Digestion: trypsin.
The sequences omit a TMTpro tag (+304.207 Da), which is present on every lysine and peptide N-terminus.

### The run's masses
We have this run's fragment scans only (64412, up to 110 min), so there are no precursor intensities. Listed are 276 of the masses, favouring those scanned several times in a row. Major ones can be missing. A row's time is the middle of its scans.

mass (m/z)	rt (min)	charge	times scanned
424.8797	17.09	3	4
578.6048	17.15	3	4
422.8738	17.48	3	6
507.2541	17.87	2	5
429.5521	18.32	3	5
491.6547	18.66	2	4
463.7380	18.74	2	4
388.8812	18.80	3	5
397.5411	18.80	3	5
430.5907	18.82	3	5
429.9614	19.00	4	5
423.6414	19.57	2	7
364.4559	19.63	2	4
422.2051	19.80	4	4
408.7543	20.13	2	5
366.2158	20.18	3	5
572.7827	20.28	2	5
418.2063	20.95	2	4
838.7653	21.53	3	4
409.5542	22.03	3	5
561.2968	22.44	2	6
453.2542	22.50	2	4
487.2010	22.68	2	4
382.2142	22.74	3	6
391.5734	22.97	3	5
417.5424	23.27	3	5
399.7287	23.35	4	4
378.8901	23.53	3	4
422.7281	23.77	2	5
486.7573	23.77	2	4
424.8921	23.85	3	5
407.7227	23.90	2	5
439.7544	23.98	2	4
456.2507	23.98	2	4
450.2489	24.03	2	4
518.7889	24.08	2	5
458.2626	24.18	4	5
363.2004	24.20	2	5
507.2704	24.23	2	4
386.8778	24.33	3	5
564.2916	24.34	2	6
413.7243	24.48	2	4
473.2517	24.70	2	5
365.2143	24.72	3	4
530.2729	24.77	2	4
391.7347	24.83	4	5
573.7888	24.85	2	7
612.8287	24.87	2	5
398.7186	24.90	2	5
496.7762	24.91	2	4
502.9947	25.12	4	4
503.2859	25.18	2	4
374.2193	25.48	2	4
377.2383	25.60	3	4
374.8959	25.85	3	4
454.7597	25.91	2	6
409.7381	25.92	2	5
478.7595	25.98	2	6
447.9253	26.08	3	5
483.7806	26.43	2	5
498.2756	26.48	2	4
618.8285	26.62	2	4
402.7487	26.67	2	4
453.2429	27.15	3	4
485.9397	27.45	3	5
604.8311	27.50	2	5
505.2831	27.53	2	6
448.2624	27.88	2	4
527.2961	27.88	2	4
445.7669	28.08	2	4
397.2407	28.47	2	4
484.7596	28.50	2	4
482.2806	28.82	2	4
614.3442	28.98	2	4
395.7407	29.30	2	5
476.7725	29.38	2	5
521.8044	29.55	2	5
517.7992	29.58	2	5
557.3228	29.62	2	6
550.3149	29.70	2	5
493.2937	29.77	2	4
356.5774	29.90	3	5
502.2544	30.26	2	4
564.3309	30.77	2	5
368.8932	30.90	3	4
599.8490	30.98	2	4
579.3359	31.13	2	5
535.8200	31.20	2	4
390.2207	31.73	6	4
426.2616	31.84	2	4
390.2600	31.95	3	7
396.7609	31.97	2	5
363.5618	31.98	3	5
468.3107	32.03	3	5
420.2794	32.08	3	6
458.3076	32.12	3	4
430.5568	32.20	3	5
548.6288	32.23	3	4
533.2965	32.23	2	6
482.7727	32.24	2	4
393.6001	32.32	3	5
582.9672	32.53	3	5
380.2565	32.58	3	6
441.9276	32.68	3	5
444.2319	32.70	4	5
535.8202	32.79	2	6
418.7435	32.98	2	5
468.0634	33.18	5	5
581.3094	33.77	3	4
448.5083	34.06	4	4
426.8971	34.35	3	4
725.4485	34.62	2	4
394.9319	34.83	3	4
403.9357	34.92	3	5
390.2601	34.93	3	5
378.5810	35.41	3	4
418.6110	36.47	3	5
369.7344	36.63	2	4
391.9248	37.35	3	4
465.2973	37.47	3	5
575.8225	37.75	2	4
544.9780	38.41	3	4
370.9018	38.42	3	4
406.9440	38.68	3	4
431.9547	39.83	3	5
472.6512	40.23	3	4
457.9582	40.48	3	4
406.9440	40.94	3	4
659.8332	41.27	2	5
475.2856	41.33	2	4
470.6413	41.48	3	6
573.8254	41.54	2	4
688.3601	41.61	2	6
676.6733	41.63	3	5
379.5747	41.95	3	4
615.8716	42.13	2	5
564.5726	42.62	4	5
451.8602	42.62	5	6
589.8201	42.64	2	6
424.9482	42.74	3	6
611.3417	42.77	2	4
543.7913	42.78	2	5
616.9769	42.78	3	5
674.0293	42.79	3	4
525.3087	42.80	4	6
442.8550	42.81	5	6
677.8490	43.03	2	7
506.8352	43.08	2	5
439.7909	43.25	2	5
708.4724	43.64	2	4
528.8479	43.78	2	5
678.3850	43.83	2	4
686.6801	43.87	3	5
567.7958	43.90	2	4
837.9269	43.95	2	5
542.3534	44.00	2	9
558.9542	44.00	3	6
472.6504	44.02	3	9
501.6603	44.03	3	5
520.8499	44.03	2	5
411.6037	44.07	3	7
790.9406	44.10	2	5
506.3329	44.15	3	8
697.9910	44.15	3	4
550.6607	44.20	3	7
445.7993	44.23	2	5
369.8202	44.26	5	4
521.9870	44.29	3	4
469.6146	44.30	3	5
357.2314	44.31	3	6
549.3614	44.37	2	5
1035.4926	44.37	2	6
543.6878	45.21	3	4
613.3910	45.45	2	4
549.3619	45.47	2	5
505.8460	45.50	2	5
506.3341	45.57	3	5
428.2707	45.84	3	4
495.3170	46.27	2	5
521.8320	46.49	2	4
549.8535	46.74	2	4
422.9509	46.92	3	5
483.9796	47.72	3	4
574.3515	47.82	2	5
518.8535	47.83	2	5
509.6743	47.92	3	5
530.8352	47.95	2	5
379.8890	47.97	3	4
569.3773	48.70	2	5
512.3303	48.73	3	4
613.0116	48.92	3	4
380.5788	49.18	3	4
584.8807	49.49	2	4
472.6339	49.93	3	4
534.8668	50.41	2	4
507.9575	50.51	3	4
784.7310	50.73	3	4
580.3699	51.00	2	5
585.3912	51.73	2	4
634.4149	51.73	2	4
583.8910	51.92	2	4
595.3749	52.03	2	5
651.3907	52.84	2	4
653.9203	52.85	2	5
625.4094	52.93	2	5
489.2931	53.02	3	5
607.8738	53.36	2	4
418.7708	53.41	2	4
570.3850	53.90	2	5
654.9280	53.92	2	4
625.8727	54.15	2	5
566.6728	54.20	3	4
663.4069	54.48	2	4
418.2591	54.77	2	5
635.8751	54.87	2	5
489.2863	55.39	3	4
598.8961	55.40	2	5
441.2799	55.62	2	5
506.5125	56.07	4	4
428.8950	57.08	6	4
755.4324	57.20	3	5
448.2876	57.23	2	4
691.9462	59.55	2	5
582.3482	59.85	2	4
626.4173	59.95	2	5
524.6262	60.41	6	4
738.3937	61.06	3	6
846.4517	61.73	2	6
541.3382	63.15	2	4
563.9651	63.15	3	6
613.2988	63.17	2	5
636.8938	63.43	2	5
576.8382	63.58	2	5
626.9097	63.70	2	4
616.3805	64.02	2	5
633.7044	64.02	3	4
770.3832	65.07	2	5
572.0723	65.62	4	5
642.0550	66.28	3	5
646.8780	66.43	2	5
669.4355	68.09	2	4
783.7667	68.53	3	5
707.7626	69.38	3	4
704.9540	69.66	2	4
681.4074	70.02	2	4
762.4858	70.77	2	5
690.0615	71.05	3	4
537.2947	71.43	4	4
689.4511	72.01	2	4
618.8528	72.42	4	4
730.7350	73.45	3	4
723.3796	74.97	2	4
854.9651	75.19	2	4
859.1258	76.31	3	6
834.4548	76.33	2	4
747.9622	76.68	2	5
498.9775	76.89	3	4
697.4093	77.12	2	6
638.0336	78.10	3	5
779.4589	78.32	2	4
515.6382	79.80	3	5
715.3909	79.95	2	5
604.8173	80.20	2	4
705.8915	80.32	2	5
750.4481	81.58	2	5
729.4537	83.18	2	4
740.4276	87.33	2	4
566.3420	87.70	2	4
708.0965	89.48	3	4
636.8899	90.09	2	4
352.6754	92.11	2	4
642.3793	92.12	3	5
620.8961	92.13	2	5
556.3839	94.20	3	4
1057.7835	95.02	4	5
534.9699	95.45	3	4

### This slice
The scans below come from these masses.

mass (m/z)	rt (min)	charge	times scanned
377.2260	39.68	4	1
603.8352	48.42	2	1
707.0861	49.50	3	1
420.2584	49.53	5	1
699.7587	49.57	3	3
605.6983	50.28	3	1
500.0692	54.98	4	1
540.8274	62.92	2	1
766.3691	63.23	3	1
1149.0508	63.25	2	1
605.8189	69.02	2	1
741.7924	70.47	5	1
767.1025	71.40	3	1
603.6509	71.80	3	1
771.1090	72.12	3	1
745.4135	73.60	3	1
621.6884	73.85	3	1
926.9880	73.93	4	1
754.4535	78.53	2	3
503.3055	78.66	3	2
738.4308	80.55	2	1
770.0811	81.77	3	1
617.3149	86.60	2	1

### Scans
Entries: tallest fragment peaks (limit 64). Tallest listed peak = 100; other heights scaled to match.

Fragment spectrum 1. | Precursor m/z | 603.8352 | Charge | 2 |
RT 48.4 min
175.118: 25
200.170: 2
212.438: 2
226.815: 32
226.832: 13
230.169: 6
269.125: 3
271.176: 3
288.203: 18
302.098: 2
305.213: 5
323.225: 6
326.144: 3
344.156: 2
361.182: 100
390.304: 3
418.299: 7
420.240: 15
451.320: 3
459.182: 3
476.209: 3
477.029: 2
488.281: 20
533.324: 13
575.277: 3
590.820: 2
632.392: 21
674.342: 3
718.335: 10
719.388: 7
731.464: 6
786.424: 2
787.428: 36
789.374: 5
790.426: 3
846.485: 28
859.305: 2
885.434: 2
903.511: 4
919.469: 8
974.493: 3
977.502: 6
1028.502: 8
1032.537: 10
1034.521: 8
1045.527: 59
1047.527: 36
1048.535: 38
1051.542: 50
Best candidate: DLVVDGER
Probability correct: 0.99
Ions assigned: 175.118: y1+; 302.098: DGE internal; 305.213: intact tag; 344.156: y3-NH3+; 361.182: y3+; 420.240: b1+; 459.182: y4-NH3+; 476.209: y4+; 533.324: b2+; 575.277: y5+; 632.392: b3+; 674.342: y6+; 731.464: b4+; 787.428: y7+; 846.485: b5+; 903.511: b6+

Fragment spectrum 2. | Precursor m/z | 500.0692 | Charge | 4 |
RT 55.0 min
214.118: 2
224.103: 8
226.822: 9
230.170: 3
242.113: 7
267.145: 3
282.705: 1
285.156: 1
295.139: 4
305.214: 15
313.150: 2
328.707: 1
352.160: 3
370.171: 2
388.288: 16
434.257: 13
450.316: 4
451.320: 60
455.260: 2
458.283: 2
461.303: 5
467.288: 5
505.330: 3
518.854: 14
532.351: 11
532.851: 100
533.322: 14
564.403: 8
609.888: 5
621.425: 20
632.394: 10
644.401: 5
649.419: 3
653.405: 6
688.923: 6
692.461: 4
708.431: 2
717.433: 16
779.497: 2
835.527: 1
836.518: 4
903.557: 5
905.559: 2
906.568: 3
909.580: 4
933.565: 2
Best candidate: EVVKPGSAGLK
Probability correct: 0.99
Ions assigned: 224.103: PGS-H2O internal; 242.113: PGS internal; 282.705: y2++; 305.214: intact tag; 313.150: PGSA internal; 370.171: PGSAG internal; 434.257: b1+; 451.320: y1+; 458.283: y7-H2O++; 467.288: y7++; 505.330: a2+; 532.851: b4++; 533.322: b2+; 564.403: y2+; 609.888: b6++; 621.425: y3+; 632.394: b3+; 644.401: b7-H2O++; 653.405: b7++; 688.923: b8++; 692.461: y4+; 708.431: b9-H2O++; 717.433: b9++; 779.497: y5+; 836.518: y6+; 933.565: y7+

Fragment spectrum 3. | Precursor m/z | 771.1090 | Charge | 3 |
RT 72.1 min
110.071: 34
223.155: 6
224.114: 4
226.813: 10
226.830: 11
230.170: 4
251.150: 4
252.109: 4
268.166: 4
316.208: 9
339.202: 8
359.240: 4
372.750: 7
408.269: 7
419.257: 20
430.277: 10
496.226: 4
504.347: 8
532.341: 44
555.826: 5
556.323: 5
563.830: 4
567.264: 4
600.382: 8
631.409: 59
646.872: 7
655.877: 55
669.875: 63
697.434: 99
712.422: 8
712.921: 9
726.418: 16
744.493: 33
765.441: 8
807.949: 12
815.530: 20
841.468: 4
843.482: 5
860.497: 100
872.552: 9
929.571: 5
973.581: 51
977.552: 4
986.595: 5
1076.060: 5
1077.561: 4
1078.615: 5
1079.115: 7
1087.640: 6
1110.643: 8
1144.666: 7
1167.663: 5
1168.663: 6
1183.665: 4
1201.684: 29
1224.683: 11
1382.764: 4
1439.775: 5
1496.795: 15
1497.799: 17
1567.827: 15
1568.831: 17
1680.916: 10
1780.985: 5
Best candidate: NIVIAGGGTGGHIYPGIAIAR
Probability correct: 0.99
Ions assigned: 110.071: immonium H; 223.155: HI-CO internal; 251.150: HI internal; 252.109: GGH internal; 268.166: PGI internal; 339.202: PGIA internal; 359.240: y3+; 419.257: b1+; 430.277: y4+; 504.347: a2+; 532.341: b2+; 555.826: y10++; 556.323: y10++ isotope; 600.382: y6+; 631.409: b3+; 669.875: b12++; 697.434: y7+; 726.418: b13++; 744.493: b4+; 765.441: parent-NH3+++; 807.949: b14++; 815.530: b5+; 860.497: y8+; 872.552: b6+; 929.571: b7+; 973.581: y9+; 986.595: b8+; 1087.640: b9+; 1110.643: y10+; 1144.666: b10+; 1167.663: y11+; 1168.663: y11+ isotope; 1183.665: b11-H2O+; 1201.684: b11+; 1224.683: y12+; 1382.764: y14+; 1439.775: y15+; 1496.795: y16+; 1497.799: y16+ isotope; 1567.827: y17+; 1568.831: y17+ isotope; 1680.916: y18+

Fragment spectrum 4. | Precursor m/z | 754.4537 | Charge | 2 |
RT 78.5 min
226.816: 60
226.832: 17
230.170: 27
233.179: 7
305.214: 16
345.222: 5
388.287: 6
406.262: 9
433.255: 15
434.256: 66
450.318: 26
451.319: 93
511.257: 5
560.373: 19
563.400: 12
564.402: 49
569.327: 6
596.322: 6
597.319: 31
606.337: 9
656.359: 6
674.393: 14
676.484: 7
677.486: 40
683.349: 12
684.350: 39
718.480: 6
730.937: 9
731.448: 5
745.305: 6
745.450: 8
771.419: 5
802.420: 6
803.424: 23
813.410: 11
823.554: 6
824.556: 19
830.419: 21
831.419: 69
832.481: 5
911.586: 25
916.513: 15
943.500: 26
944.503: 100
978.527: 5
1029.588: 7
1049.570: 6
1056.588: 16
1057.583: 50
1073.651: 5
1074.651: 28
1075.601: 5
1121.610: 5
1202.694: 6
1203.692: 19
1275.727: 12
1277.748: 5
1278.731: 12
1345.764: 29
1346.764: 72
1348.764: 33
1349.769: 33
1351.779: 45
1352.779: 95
Best candidate: EYSFLIK
Probability correct: 0.99
Ions assigned: 305.214: intact tag; 406.262: a1+; 434.256: b1+; 451.319: y1+; 511.257: YSFL internal; 564.402: y2+; 569.327: a2+; 597.319: b2+; 656.359: a3+; 677.486: y3+; 684.350: b3+; 745.450: parent-H2O++; 803.424: a4+; 813.410: b4-H2O+; 824.556: y4+; 831.419: b4+; 911.586: y5+; 916.513: a5+; 944.503: b5+; 1029.588: a6+; 1057.583: b6+; 1074.651: y6+

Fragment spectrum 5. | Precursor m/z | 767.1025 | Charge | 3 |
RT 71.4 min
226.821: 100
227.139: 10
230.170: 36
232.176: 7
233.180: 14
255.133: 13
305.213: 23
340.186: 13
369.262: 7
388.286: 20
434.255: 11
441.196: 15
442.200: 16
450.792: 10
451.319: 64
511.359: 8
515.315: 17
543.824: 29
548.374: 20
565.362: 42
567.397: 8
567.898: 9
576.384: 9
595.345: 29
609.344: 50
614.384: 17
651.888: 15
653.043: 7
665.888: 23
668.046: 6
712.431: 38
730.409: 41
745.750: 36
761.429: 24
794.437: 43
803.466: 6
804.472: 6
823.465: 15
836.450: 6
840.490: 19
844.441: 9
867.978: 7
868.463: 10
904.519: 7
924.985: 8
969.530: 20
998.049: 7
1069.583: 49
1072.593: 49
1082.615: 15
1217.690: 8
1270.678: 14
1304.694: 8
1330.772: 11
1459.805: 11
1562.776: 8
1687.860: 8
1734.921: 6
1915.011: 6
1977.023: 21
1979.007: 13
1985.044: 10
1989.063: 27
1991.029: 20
Best candidate: KYEGMLEQFNK
Probability correct: 0.99
Ions assigned: 305.213: intact tag; 369.262: b1++; 450.792: b2++; 451.319: y1+; 515.315: b3++; 543.824: b4++; 565.362: y2+; 609.344: b5++; 665.888: b6++; 712.431: y3+; 730.409: b7++; 761.429: parent-NH3+++; 794.437: b8++; 823.465: y4-NH3+; 840.490: y4+; 867.978: b9++; 924.985: b10++; 969.530: y5+; 1082.615: y6+; 1217.690: b5+; 1270.678: y8+; 1330.772: b6+; 1459.805: b7+; 1562.776: y10+; 1734.921: b9+

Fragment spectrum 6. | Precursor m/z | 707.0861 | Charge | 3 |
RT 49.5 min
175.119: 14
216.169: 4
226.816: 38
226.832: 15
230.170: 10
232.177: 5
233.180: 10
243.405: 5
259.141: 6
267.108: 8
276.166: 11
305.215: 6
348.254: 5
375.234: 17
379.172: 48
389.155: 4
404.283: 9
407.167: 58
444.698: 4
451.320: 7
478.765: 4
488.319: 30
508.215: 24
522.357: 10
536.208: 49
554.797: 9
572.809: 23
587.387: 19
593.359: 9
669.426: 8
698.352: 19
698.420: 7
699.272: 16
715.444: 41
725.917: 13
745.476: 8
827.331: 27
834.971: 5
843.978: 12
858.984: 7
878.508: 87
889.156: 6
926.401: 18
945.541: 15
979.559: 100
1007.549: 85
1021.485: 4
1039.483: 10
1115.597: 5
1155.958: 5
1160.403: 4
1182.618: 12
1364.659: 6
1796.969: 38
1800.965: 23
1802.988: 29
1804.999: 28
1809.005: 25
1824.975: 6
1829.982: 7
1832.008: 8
Best candidate: VTKPEAGHFAK with a sodium ion in place of a proton (+21.982 Da); the site is not settled
Probability correct: 0.40
Ions assigned: 305.215: intact tag; 404.283: b1+; 451.320: y1+; 522.357: y2+; 593.359: b5++; 669.426: y3+; 725.917: b8++; 834.971: b10++; 1182.618: y8+

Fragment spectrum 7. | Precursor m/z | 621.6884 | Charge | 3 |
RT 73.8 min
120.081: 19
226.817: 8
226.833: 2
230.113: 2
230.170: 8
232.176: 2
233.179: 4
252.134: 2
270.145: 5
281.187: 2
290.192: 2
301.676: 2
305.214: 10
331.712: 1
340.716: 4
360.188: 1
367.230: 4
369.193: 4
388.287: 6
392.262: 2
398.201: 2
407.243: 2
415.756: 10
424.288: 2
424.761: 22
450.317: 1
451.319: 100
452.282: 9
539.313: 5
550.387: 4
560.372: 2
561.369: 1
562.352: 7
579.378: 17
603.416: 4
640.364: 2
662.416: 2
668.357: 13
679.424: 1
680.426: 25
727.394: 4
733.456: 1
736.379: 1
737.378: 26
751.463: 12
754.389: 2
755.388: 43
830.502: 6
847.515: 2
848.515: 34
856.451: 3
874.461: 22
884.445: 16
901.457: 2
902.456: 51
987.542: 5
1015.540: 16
Best candidate: FSESFIPATQK
Probability correct: 0.99
Ions assigned: 120.081: immonium F; 230.113: TQ internal; 252.134: PAT-H2O internal; 270.145: PAT internal; 290.192: y2++; 305.214: intact tag; 331.712: y3-H2O++; 340.716: y3++; 367.230: y4-H2O++; 398.201: PATQ internal; 415.756: y5-H2O++; 424.288: a1+; 424.761: y5++; 451.319: y1+; 452.282: b1+; 539.313: b2+; 561.369: y2-H2O+; 562.352: y2-NH3+; 579.378: y2+; 640.364: a3+; 662.416: y3-H2O+; 668.357: b3+; 680.426: y3+; 727.394: a4+; 733.456: y4-H2O+; 737.378: b4-H2O+; 751.463: y4+; 755.388: b4+; 830.502: y5-H2O+; 848.515: y5+; 874.461: a5+; 884.445: b5-H2O+; 902.456: b5+; 987.542: a6+; 1015.540: b6+

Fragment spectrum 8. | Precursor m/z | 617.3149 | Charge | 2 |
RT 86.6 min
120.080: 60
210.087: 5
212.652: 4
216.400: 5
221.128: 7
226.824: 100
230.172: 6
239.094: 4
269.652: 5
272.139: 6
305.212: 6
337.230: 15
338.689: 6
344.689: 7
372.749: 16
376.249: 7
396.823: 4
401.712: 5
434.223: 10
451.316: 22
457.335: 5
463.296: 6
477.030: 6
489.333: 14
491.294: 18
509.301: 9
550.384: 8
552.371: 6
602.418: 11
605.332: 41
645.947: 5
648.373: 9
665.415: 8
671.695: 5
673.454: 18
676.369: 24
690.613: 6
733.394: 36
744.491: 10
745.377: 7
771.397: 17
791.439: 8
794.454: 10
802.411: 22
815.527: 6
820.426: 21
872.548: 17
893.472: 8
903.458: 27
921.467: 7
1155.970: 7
Best candidate: WGGAGSTFF
Probability correct: 0.99
Ions assigned: 120.080: immonium F; 305.212: intact tag; 463.296: a1+; 491.294: b1+; 605.332: b3+; 648.373: a4+; 676.369: b4+; 733.394: b5+; 802.411: b6-H2O+; 820.426: b6+; 893.472: a7+; 903.458: b7-H2O+; 921.467: b7+

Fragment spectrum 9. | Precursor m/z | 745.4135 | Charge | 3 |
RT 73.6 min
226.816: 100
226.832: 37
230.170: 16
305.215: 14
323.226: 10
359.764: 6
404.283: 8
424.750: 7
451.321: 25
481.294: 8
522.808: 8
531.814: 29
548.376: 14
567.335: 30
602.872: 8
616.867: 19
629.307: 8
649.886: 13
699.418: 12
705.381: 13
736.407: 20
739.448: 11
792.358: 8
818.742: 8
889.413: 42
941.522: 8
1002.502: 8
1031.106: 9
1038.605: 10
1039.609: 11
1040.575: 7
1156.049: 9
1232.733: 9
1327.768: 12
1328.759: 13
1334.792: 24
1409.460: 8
Best candidate: RASAASITAVIPYYGYAR
Probability correct: 0.90
Ions assigned: 305.215: intact tag; 424.750: b6++; 481.294: b7++; 522.808: b8-H2O++; 531.814: b8++; 567.335: b9++; 616.867: b10++; 629.307: y5+; 792.358: y6+; 889.413: y7+; 1002.502: y8+; 1232.733: b10+; 1328.759: b11-NH3+

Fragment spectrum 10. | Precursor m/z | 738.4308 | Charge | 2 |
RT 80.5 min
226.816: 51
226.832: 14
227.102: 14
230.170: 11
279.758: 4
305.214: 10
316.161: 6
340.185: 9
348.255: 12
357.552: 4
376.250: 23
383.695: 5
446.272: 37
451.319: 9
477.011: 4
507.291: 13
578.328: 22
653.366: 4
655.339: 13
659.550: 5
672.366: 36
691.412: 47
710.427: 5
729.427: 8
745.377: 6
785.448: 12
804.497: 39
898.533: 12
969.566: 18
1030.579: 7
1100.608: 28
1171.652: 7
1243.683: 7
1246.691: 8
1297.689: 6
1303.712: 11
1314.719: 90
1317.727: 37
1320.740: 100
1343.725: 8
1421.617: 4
Best candidate: AMALIPEIGTR
Probability correct: 0.99
Ions assigned: 227.102: PE internal; 305.214: intact tag; 316.161: y3-NH3+; 340.185: IPE internal; 348.255: a1+; 376.250: b1+; 446.272: y4+; 507.291: b2+; 578.328: b3+; 655.339: y6-NH3+; 672.366: y6+; 691.412: b4+; 729.427: parent-H2O++; 785.448: y7+; 804.497: b5+; 898.533: y8+; 969.566: y9+; 1030.579: b7+; 1100.608: y10+

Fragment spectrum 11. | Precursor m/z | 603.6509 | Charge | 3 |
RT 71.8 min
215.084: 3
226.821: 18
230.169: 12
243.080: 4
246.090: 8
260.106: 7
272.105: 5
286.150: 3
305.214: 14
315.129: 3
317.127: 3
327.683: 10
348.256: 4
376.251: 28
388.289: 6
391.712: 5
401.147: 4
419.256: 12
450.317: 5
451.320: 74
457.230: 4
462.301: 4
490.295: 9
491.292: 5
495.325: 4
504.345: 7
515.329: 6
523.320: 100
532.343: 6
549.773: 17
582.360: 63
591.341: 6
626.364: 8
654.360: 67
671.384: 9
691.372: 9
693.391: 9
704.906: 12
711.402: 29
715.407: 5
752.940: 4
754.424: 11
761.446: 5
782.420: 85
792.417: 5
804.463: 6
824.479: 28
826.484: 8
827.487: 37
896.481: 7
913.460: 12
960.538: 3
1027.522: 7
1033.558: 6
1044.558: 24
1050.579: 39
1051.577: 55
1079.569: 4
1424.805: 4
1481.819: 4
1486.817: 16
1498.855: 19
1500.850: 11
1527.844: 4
Best candidate: AFMQMNAEMK
Probability correct: 0.99
Ions assigned: 246.090: MN internal; 260.106: MQ internal; 305.214: intact tag; 315.129: NAE internal; 317.127: MNA internal; 348.256: a1+; 376.251: b1+; 451.320: y1+; 495.325: a2+; 523.320: b2+; 582.360: y2+; 626.364: a3+; 654.360: b3+; 693.391: y3-H2O+; 711.402: y3+; 754.424: a4+; 782.420: b4+; 896.481: y5+; 913.460: b5+

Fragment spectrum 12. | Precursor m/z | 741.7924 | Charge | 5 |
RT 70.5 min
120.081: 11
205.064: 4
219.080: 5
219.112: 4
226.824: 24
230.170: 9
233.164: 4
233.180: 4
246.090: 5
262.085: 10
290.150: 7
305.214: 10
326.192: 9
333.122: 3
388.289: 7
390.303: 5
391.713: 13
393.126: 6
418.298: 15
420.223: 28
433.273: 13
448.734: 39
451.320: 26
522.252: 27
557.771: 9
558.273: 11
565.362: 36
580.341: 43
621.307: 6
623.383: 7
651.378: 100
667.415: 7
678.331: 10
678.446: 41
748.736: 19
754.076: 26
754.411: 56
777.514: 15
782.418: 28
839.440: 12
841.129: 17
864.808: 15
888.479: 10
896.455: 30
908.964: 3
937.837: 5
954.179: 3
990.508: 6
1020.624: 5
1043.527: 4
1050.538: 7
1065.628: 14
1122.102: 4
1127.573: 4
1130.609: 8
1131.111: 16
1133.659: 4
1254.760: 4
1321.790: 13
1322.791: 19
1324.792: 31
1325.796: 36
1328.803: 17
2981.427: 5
Best candidate: GAFAMGGM[Oxidation]AAFIPSKDEEHNNQVLNK
Probability correct: 0.90
Ions assigned: 120.081: immonium F; 246.090: MGG internal; 262.085: GGM[Oxidation] internal; 290.150: AFA internal; 305.214: intact tag; 333.122: GGM[Oxidation]A internal; 393.126: MGGM[Oxidation] internal; 433.273: b2+; 451.320: y1+; 565.362: y2+; 580.341: b3+; 623.383: a4+; 651.378: b4+; 678.446: y3+; 754.076: y14+++; 754.411: y14+++ isotope; 777.514: y4+; 782.418: b5+; 839.440: b6+; 896.455: b7+; 990.508: PSKDEE internal; 1050.538: b9-CH4SO+; 1122.102: y14-NH3++; 1130.609: y14++; 1131.111: y14++ isotope; 1133.659: y7+

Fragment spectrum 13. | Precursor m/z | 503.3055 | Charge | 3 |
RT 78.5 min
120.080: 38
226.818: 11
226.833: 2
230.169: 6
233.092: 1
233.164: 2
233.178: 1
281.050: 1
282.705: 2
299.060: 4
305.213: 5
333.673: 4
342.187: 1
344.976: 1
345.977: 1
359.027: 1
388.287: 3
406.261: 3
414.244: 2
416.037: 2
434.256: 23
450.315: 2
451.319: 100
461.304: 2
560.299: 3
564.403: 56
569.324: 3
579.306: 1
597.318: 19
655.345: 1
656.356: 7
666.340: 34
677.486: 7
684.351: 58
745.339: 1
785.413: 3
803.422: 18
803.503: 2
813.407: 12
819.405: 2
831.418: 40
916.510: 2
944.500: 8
The same neutral mass as scan 4, at another charge and at about the same time. The peaks in common include scan 4's b1+, b2+, b3+, b4+, b5+, y1+, y2+ and y3+.
Best candidate: EYSFLIK
Probability correct: 0.98
Ions assigned: 120.080: immonium F; 282.705: y2++; 305.213: intact tag; 406.261: a1+; 434.256: b1+; 451.319: y1+; 564.403: y2+; 569.324: a2+; 579.306: b2-H2O+; 597.318: b2+; 656.356: a3+; 666.340: b3-H2O+; 677.486: y3+; 684.351: b3+; 803.422: a4+; 813.407: b4-H2O+; 831.418: b4+; 916.510: a5+; 944.500: b5+

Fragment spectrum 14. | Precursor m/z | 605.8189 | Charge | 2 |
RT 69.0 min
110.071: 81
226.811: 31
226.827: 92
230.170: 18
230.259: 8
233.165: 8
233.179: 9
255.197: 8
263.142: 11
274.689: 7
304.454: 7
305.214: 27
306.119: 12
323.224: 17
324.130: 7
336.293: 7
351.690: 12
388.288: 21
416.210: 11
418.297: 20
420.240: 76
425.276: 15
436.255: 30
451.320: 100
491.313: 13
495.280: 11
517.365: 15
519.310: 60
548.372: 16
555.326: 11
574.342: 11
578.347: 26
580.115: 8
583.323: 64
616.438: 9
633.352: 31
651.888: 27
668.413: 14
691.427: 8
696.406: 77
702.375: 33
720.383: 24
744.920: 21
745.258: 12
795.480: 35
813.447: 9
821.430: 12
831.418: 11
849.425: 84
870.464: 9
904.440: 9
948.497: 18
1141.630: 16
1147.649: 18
Best candidate: DVNSEVML
Probability correct: 0.99
Ions assigned: 263.142: y2+; 305.214: intact tag; 420.240: b1+; 491.313: a2+; 519.310: b2+; 633.352: b3+; 702.375: b4-H2O+; 720.383: b4+; 821.430: a5+; 831.418: b5-H2O+; 849.425: b5+; 948.497: b6+

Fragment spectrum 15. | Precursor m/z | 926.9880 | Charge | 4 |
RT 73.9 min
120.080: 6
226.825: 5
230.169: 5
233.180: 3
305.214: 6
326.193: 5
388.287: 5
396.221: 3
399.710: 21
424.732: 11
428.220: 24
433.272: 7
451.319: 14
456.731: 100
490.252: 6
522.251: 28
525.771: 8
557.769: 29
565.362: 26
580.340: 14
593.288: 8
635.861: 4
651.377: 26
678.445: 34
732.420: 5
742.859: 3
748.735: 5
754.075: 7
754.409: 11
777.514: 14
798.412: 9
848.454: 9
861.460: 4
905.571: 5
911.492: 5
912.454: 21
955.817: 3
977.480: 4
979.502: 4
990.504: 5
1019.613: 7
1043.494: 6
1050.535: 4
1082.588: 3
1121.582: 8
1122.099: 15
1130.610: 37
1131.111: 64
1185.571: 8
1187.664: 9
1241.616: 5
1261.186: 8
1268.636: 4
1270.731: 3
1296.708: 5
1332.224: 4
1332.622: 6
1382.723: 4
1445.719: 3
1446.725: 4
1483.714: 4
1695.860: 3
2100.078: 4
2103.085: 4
Same neutral mass as scan 12, at another charge, but 3 min later. A modification may sit on another residue here, which would move the fragments between the two sites. The peaks in common include that scan's b3+, b4+, y1+, y2+, y3+, y4+, y14++ and y14+++.
Best candidate: GAFAM[Oxidation]GGMAAFIPSKDEEHNNQVLNK
Probability correct: 0.99
Ions assigned: 120.080: immonium F; 305.214: intact tag; 433.272: b2+; 451.319: y1+; 565.362: y2+; 580.340: b3+; 635.861: y8++; 651.377: b4+; 678.445: y3+; 732.420: PSKD internal; 754.075: y14+++; 754.409: y14+++ isotope; 777.514: y4+; 798.412: b5+; 848.454: b7-CH4SO+; 861.460: PSKDE internal; 905.571: y5+; 912.454: b7+; 979.502: b8-CH4SO+; 990.504: PSKDEE internal; 1019.613: y6+; 1043.494: b8+; 1050.535: b9-CH4SO+; 1122.099: y14-NH3++; 1130.610: y14++; 1131.111: y14++ isotope; 1185.571: b10+; 1268.636: b11-CH4SO+; 1382.723: y9-NH3+; 1445.719: b12+; 1446.725: b12+ isotope

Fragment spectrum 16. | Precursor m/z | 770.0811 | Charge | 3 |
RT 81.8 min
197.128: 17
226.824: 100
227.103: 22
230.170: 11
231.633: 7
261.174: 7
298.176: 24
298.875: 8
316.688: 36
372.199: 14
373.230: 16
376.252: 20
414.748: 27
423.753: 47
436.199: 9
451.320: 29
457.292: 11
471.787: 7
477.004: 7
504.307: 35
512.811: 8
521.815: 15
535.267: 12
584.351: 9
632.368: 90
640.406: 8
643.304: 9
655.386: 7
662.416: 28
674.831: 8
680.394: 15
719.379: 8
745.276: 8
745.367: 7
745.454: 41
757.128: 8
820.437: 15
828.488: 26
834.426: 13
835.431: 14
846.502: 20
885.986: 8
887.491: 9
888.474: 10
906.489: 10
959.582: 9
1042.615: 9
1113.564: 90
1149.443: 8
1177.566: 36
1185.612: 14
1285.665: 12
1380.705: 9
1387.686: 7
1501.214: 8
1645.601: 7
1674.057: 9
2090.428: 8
Best candidate: AQQLTLTAPEMTALVGGM[Oxidation]R
Probability correct: 0.99
Ions assigned: 372.199: y4-CH4SO+; 376.252: b1+; 436.199: y4+; 504.307: b2+; 535.267: y5+; 584.351: y6-CH4SO+; 632.368: b3+; 655.386: y7-CH4SO+; 719.379: y7+; 745.454: b4+; 820.437: y8+; 828.488: b5-H2O+; 846.502: b5+; 959.582: b6+; 1042.615: b7-H2O+; 1177.566: y11+; 1285.665: y13-CH4SO+

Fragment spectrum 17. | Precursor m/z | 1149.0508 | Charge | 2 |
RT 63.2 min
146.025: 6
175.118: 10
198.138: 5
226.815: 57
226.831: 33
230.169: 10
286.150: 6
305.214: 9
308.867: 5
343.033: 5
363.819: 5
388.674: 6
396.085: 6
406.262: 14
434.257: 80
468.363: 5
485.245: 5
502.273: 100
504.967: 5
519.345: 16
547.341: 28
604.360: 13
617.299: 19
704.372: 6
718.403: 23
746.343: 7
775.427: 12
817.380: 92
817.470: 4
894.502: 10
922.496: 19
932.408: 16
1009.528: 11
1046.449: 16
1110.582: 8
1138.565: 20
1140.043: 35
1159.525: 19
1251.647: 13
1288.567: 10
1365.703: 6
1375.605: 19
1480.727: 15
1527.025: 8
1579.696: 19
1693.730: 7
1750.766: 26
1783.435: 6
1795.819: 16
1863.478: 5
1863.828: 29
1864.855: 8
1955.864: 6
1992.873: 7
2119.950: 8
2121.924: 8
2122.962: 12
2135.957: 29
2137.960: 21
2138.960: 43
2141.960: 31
Best candidate: EIGNGFSELNDAEDQAQR
Probability correct: 0.99
Ions assigned: 175.118: y1+; 286.150: y2-NH3+; 305.214: intact tag; 406.262: a1+; 434.257: b1+; 485.245: y4-NH3+; 502.273: y4+; 519.345: a2+; 547.341: b2+; 604.360: b3+; 617.299: y5+; 718.403: b4+; 746.343: y6+; 775.427: b5+; 817.380: y7+; 894.502: a6+; 922.496: b6+; 932.408: y8+; 1009.528: b7+; 1046.449: y9+; 1138.565: b8+; 1140.043: parent-H2O++; 1159.525: y10+; 1251.647: b9+; 1288.567: y11+; 1365.703: b10+; 1375.605: y12+; 1480.727: b11+; 1579.696: y14+; 1693.730: y15+; 1750.766: y16+; 1795.819: b14+; 1863.828: y17+; 2122.962: b17+

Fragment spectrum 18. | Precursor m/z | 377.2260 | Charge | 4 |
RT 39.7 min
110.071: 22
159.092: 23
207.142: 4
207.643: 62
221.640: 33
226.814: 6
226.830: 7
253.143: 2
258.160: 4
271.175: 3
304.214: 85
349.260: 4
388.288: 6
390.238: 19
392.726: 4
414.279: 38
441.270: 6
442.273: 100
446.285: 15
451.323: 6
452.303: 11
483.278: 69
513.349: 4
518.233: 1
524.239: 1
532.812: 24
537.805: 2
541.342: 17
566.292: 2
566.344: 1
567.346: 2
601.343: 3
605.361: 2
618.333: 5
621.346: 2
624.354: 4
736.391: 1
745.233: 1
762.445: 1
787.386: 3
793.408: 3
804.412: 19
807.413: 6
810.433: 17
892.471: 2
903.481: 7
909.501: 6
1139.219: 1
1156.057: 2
Best candidate: HVWGDKR
Probability correct: 0.99
Ions assigned: 110.071: immonium H; 159.092: immonium W; 221.640: b1++; 271.175: b2++; 304.214: y2++; 390.238: y4++; 392.726: b4++; 414.279: a1+; 442.273: b1+; 483.278: y5++; 513.349: a2+; 532.812: y6++; 541.342: b2+; 605.361: GDK internal; 762.445: y4-NH3+

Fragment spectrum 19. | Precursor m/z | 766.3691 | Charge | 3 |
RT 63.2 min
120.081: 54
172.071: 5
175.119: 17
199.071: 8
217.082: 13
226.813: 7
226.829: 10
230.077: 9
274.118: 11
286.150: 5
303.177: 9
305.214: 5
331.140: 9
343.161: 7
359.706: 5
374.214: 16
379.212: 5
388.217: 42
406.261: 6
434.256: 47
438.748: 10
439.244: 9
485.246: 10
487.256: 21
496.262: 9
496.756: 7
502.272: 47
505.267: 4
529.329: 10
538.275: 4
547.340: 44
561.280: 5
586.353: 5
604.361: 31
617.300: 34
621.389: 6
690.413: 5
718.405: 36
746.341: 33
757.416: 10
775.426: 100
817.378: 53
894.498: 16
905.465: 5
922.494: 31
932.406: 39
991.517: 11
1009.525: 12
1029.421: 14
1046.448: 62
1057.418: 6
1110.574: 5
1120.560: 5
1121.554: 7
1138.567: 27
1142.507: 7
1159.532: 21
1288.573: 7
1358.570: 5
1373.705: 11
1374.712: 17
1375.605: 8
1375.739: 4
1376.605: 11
Same neutral mass as scan 17, at another charge and at about the same time. Recurring here: that scan's y5+, y6+, y7+, y8+, y9+, y10+, y11+ and y12+.
Best candidate: EIGNGFSELNDAEDQAQR
Probability correct: 0.99
Ions assigned: 120.081: immonium F; 172.071: GN internal; 175.119: y1+; 199.071: SE-H2O internal; 217.082: SE internal; 230.077: ND internal; 286.150: y2-NH3+; 303.177: y2+; 305.214: intact tag; 343.161: LND internal; 374.214: y3+; 406.261: a1+; 434.256: b1+; 485.246: y4-NH3+; 502.272: y4+; 529.329: b2-H2O+; 547.340: b2+; 586.353: b3-H2O+; 604.361: b3+; 617.300: y5+; 690.413: a4+; 718.405: b4+; 746.341: y6+; 757.416: b5-H2O+; 775.426: b5+; 817.378: y7+; 894.498: a6+; 905.465: b6-NH3+; 922.494: b6+; 932.406: y8+; 991.517: b7-H2O+; 1009.525: b7+; 1029.421: y9-NH3+; 1046.448: y9+; 1110.574: a8+; 1120.560: b8-H2O+; 1121.554: b8-H2O+ isotope; 1138.567: b8+; 1142.507: y10-NH3+; 1159.532: y10+; 1288.573: y11+; 1358.570: y12-NH3+; 1375.605: y12+; 1376.605: y12+ isotope

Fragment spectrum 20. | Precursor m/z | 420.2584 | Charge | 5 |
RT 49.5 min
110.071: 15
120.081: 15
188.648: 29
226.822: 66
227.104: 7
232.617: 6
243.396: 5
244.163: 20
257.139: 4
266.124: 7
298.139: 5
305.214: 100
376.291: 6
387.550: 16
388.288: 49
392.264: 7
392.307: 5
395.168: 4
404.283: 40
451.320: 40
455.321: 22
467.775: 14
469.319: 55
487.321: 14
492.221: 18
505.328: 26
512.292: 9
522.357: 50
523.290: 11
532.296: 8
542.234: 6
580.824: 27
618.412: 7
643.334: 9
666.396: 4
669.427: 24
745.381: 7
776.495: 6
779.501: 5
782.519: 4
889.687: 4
Best candidate: VTKPEAGHFAK
Probability correct: 0.99
Ions assigned: 110.071: immonium H; 120.081: immonium F; 227.104: PE internal; 266.124: AGH internal; 298.139: PEA internal; 305.214: intact tag; 376.291: a1+; 387.550: y8+++; 395.168: EAGH internal; 404.283: b1+; 451.320: y1+; 467.775: y6++; 469.319: b3++; 487.321: b2-H2O+; 492.221: PEAGH internal; 505.328: b2+; 522.357: y2+; 523.290: y7-H2O++; 532.296: y7++; 580.824: y8++; 669.427: y3+

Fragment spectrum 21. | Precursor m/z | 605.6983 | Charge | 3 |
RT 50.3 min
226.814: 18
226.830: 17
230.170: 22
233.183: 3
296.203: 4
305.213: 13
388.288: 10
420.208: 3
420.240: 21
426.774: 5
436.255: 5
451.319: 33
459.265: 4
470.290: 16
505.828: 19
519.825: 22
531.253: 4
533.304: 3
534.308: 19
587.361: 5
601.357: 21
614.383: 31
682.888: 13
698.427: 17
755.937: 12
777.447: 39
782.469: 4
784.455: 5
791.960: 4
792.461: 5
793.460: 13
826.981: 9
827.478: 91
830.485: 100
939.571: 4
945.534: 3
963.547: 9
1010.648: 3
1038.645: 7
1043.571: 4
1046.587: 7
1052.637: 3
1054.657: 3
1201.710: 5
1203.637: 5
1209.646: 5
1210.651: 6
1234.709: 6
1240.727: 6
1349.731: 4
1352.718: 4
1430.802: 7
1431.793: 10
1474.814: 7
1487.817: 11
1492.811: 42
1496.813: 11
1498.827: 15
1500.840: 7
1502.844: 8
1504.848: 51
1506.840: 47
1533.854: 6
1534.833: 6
Best candidate: DKSVYYK
Probability correct: 0.99
Ions assigned: 305.213: intact tag; 420.240: b1+; 426.774: b2++; 451.319: y1+; 470.290: b3++; 519.825: b4++; 601.357: b5++; 614.383: y2+; 682.888: b6++; 698.427: y6++; 777.447: y3+; 782.469: KSVY internal; 939.571: b3+; 945.534: y5-H2O+; 963.547: y5+; 1010.648: a4+; 1038.645: b4+; 1201.710: b5+

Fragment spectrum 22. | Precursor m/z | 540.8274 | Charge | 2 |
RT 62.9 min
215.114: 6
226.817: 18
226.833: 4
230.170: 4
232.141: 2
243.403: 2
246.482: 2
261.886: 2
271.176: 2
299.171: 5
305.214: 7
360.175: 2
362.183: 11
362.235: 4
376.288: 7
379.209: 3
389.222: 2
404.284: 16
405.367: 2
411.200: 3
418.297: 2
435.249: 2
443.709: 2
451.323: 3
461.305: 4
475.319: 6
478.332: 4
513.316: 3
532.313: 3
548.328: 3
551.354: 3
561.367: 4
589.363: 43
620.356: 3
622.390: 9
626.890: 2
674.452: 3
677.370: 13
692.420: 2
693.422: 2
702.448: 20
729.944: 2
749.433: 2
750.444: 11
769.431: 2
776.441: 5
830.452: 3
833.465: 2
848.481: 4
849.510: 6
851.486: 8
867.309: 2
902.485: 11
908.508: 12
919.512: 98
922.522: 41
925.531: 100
Best candidate: VGQIFGR
Probability correct: 0.98
Ions assigned: 215.114: y2-NH3+; 232.141: y2+; 299.171: GQI internal; 305.214: intact tag; 362.183: y3-NH3+; 376.288: a1+; 379.209: y3+; 404.284: b1+; 461.305: b2+; 532.313: parent-NH3++; 561.367: a3+; 589.363: b3+; 620.356: y5+; 674.452: a4+; 677.370: y6+; 702.448: b4+; 849.510: b5+

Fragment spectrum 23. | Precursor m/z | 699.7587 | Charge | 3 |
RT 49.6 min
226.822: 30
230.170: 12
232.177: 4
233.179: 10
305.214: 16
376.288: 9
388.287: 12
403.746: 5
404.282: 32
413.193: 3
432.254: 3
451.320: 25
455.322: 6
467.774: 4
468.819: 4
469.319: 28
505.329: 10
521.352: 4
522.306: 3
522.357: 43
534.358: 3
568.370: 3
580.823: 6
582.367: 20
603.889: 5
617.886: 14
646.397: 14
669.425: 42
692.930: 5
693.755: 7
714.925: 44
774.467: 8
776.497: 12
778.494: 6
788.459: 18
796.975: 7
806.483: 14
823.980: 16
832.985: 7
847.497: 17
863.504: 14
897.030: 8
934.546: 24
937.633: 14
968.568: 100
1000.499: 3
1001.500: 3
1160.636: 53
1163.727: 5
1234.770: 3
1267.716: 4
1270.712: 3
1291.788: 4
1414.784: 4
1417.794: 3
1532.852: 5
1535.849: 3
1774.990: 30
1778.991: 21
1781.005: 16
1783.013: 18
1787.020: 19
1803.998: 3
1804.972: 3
The same neutral mass as scan 20, at another charge and at about the same time. Shared peaks include scan 20's b1+, b2+, b3++, y1+, y2+, y3+, y6++ and y8++.
Best candidate: VTKPEAGHFAK
Probability correct: 0.99
Ions assigned: 305.214: intact tag; 376.288: a1+; 403.746: y4++; 404.282: b1+; 413.193: AGHF internal; 432.254: y5++; 451.320: y1+; 467.774: y6++; 469.319: b3++; 505.329: b2+; 522.357: y2+; 534.358: TK internal; 580.823: y8++; 582.367: b5++; 617.886: b6++; 646.397: b7++; 669.425: y3+; 693.755: parent-H2O+++; 714.925: b8++; 788.459: b9++; 796.975: y9++; 806.483: y4+; 823.980: b10++; 847.497: y10++; 863.504: y5+; 934.546: y6+; 937.633: b3+; 1160.636: y8+; 1163.727: b5+; 1234.770: b6+; 1291.788: b7+

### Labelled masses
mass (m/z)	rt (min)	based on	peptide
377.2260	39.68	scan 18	HVWGDKR
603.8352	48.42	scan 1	DLVVDGER
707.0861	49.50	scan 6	VTKPEAGHFAK plus a sodium ion in place of a proton (+21.982 Da), site not determined (only a guess)
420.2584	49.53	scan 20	VTKPEAGHFAK
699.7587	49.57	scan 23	VTKPEAGHFAK
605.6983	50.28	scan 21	DKSVYYK
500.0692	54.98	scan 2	EVVKPGSAGLK
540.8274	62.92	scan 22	VGQIFGR
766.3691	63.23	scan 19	EIGNGFSELNDAEDQAQR
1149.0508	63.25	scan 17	EIGNGFSELNDAEDQAQR
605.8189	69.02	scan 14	DVNSEVML
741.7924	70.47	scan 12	GAFAMGGM[Oxidation]AAFIPSKDEEHNNQVLNK
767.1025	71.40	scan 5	KYEGMLEQFNK
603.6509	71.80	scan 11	AFMQMNAEMK
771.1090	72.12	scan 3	NIVIAGGGTGGHIYPGIAIAR
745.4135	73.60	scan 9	RASAASITAVIPYYGYAR
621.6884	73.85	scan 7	FSESFIPATQK
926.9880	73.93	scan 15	GAFAM[Oxidation]GGMAAFIPSKDEEHNNQVLNK
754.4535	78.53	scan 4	EYSFLIK
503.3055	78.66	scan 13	EYSFLIK
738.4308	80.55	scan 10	AMALIPEIGTR
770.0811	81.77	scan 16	AQQLTLTAPEMTALVGGM[Oxidation]R
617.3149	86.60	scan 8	WGGAGSTFF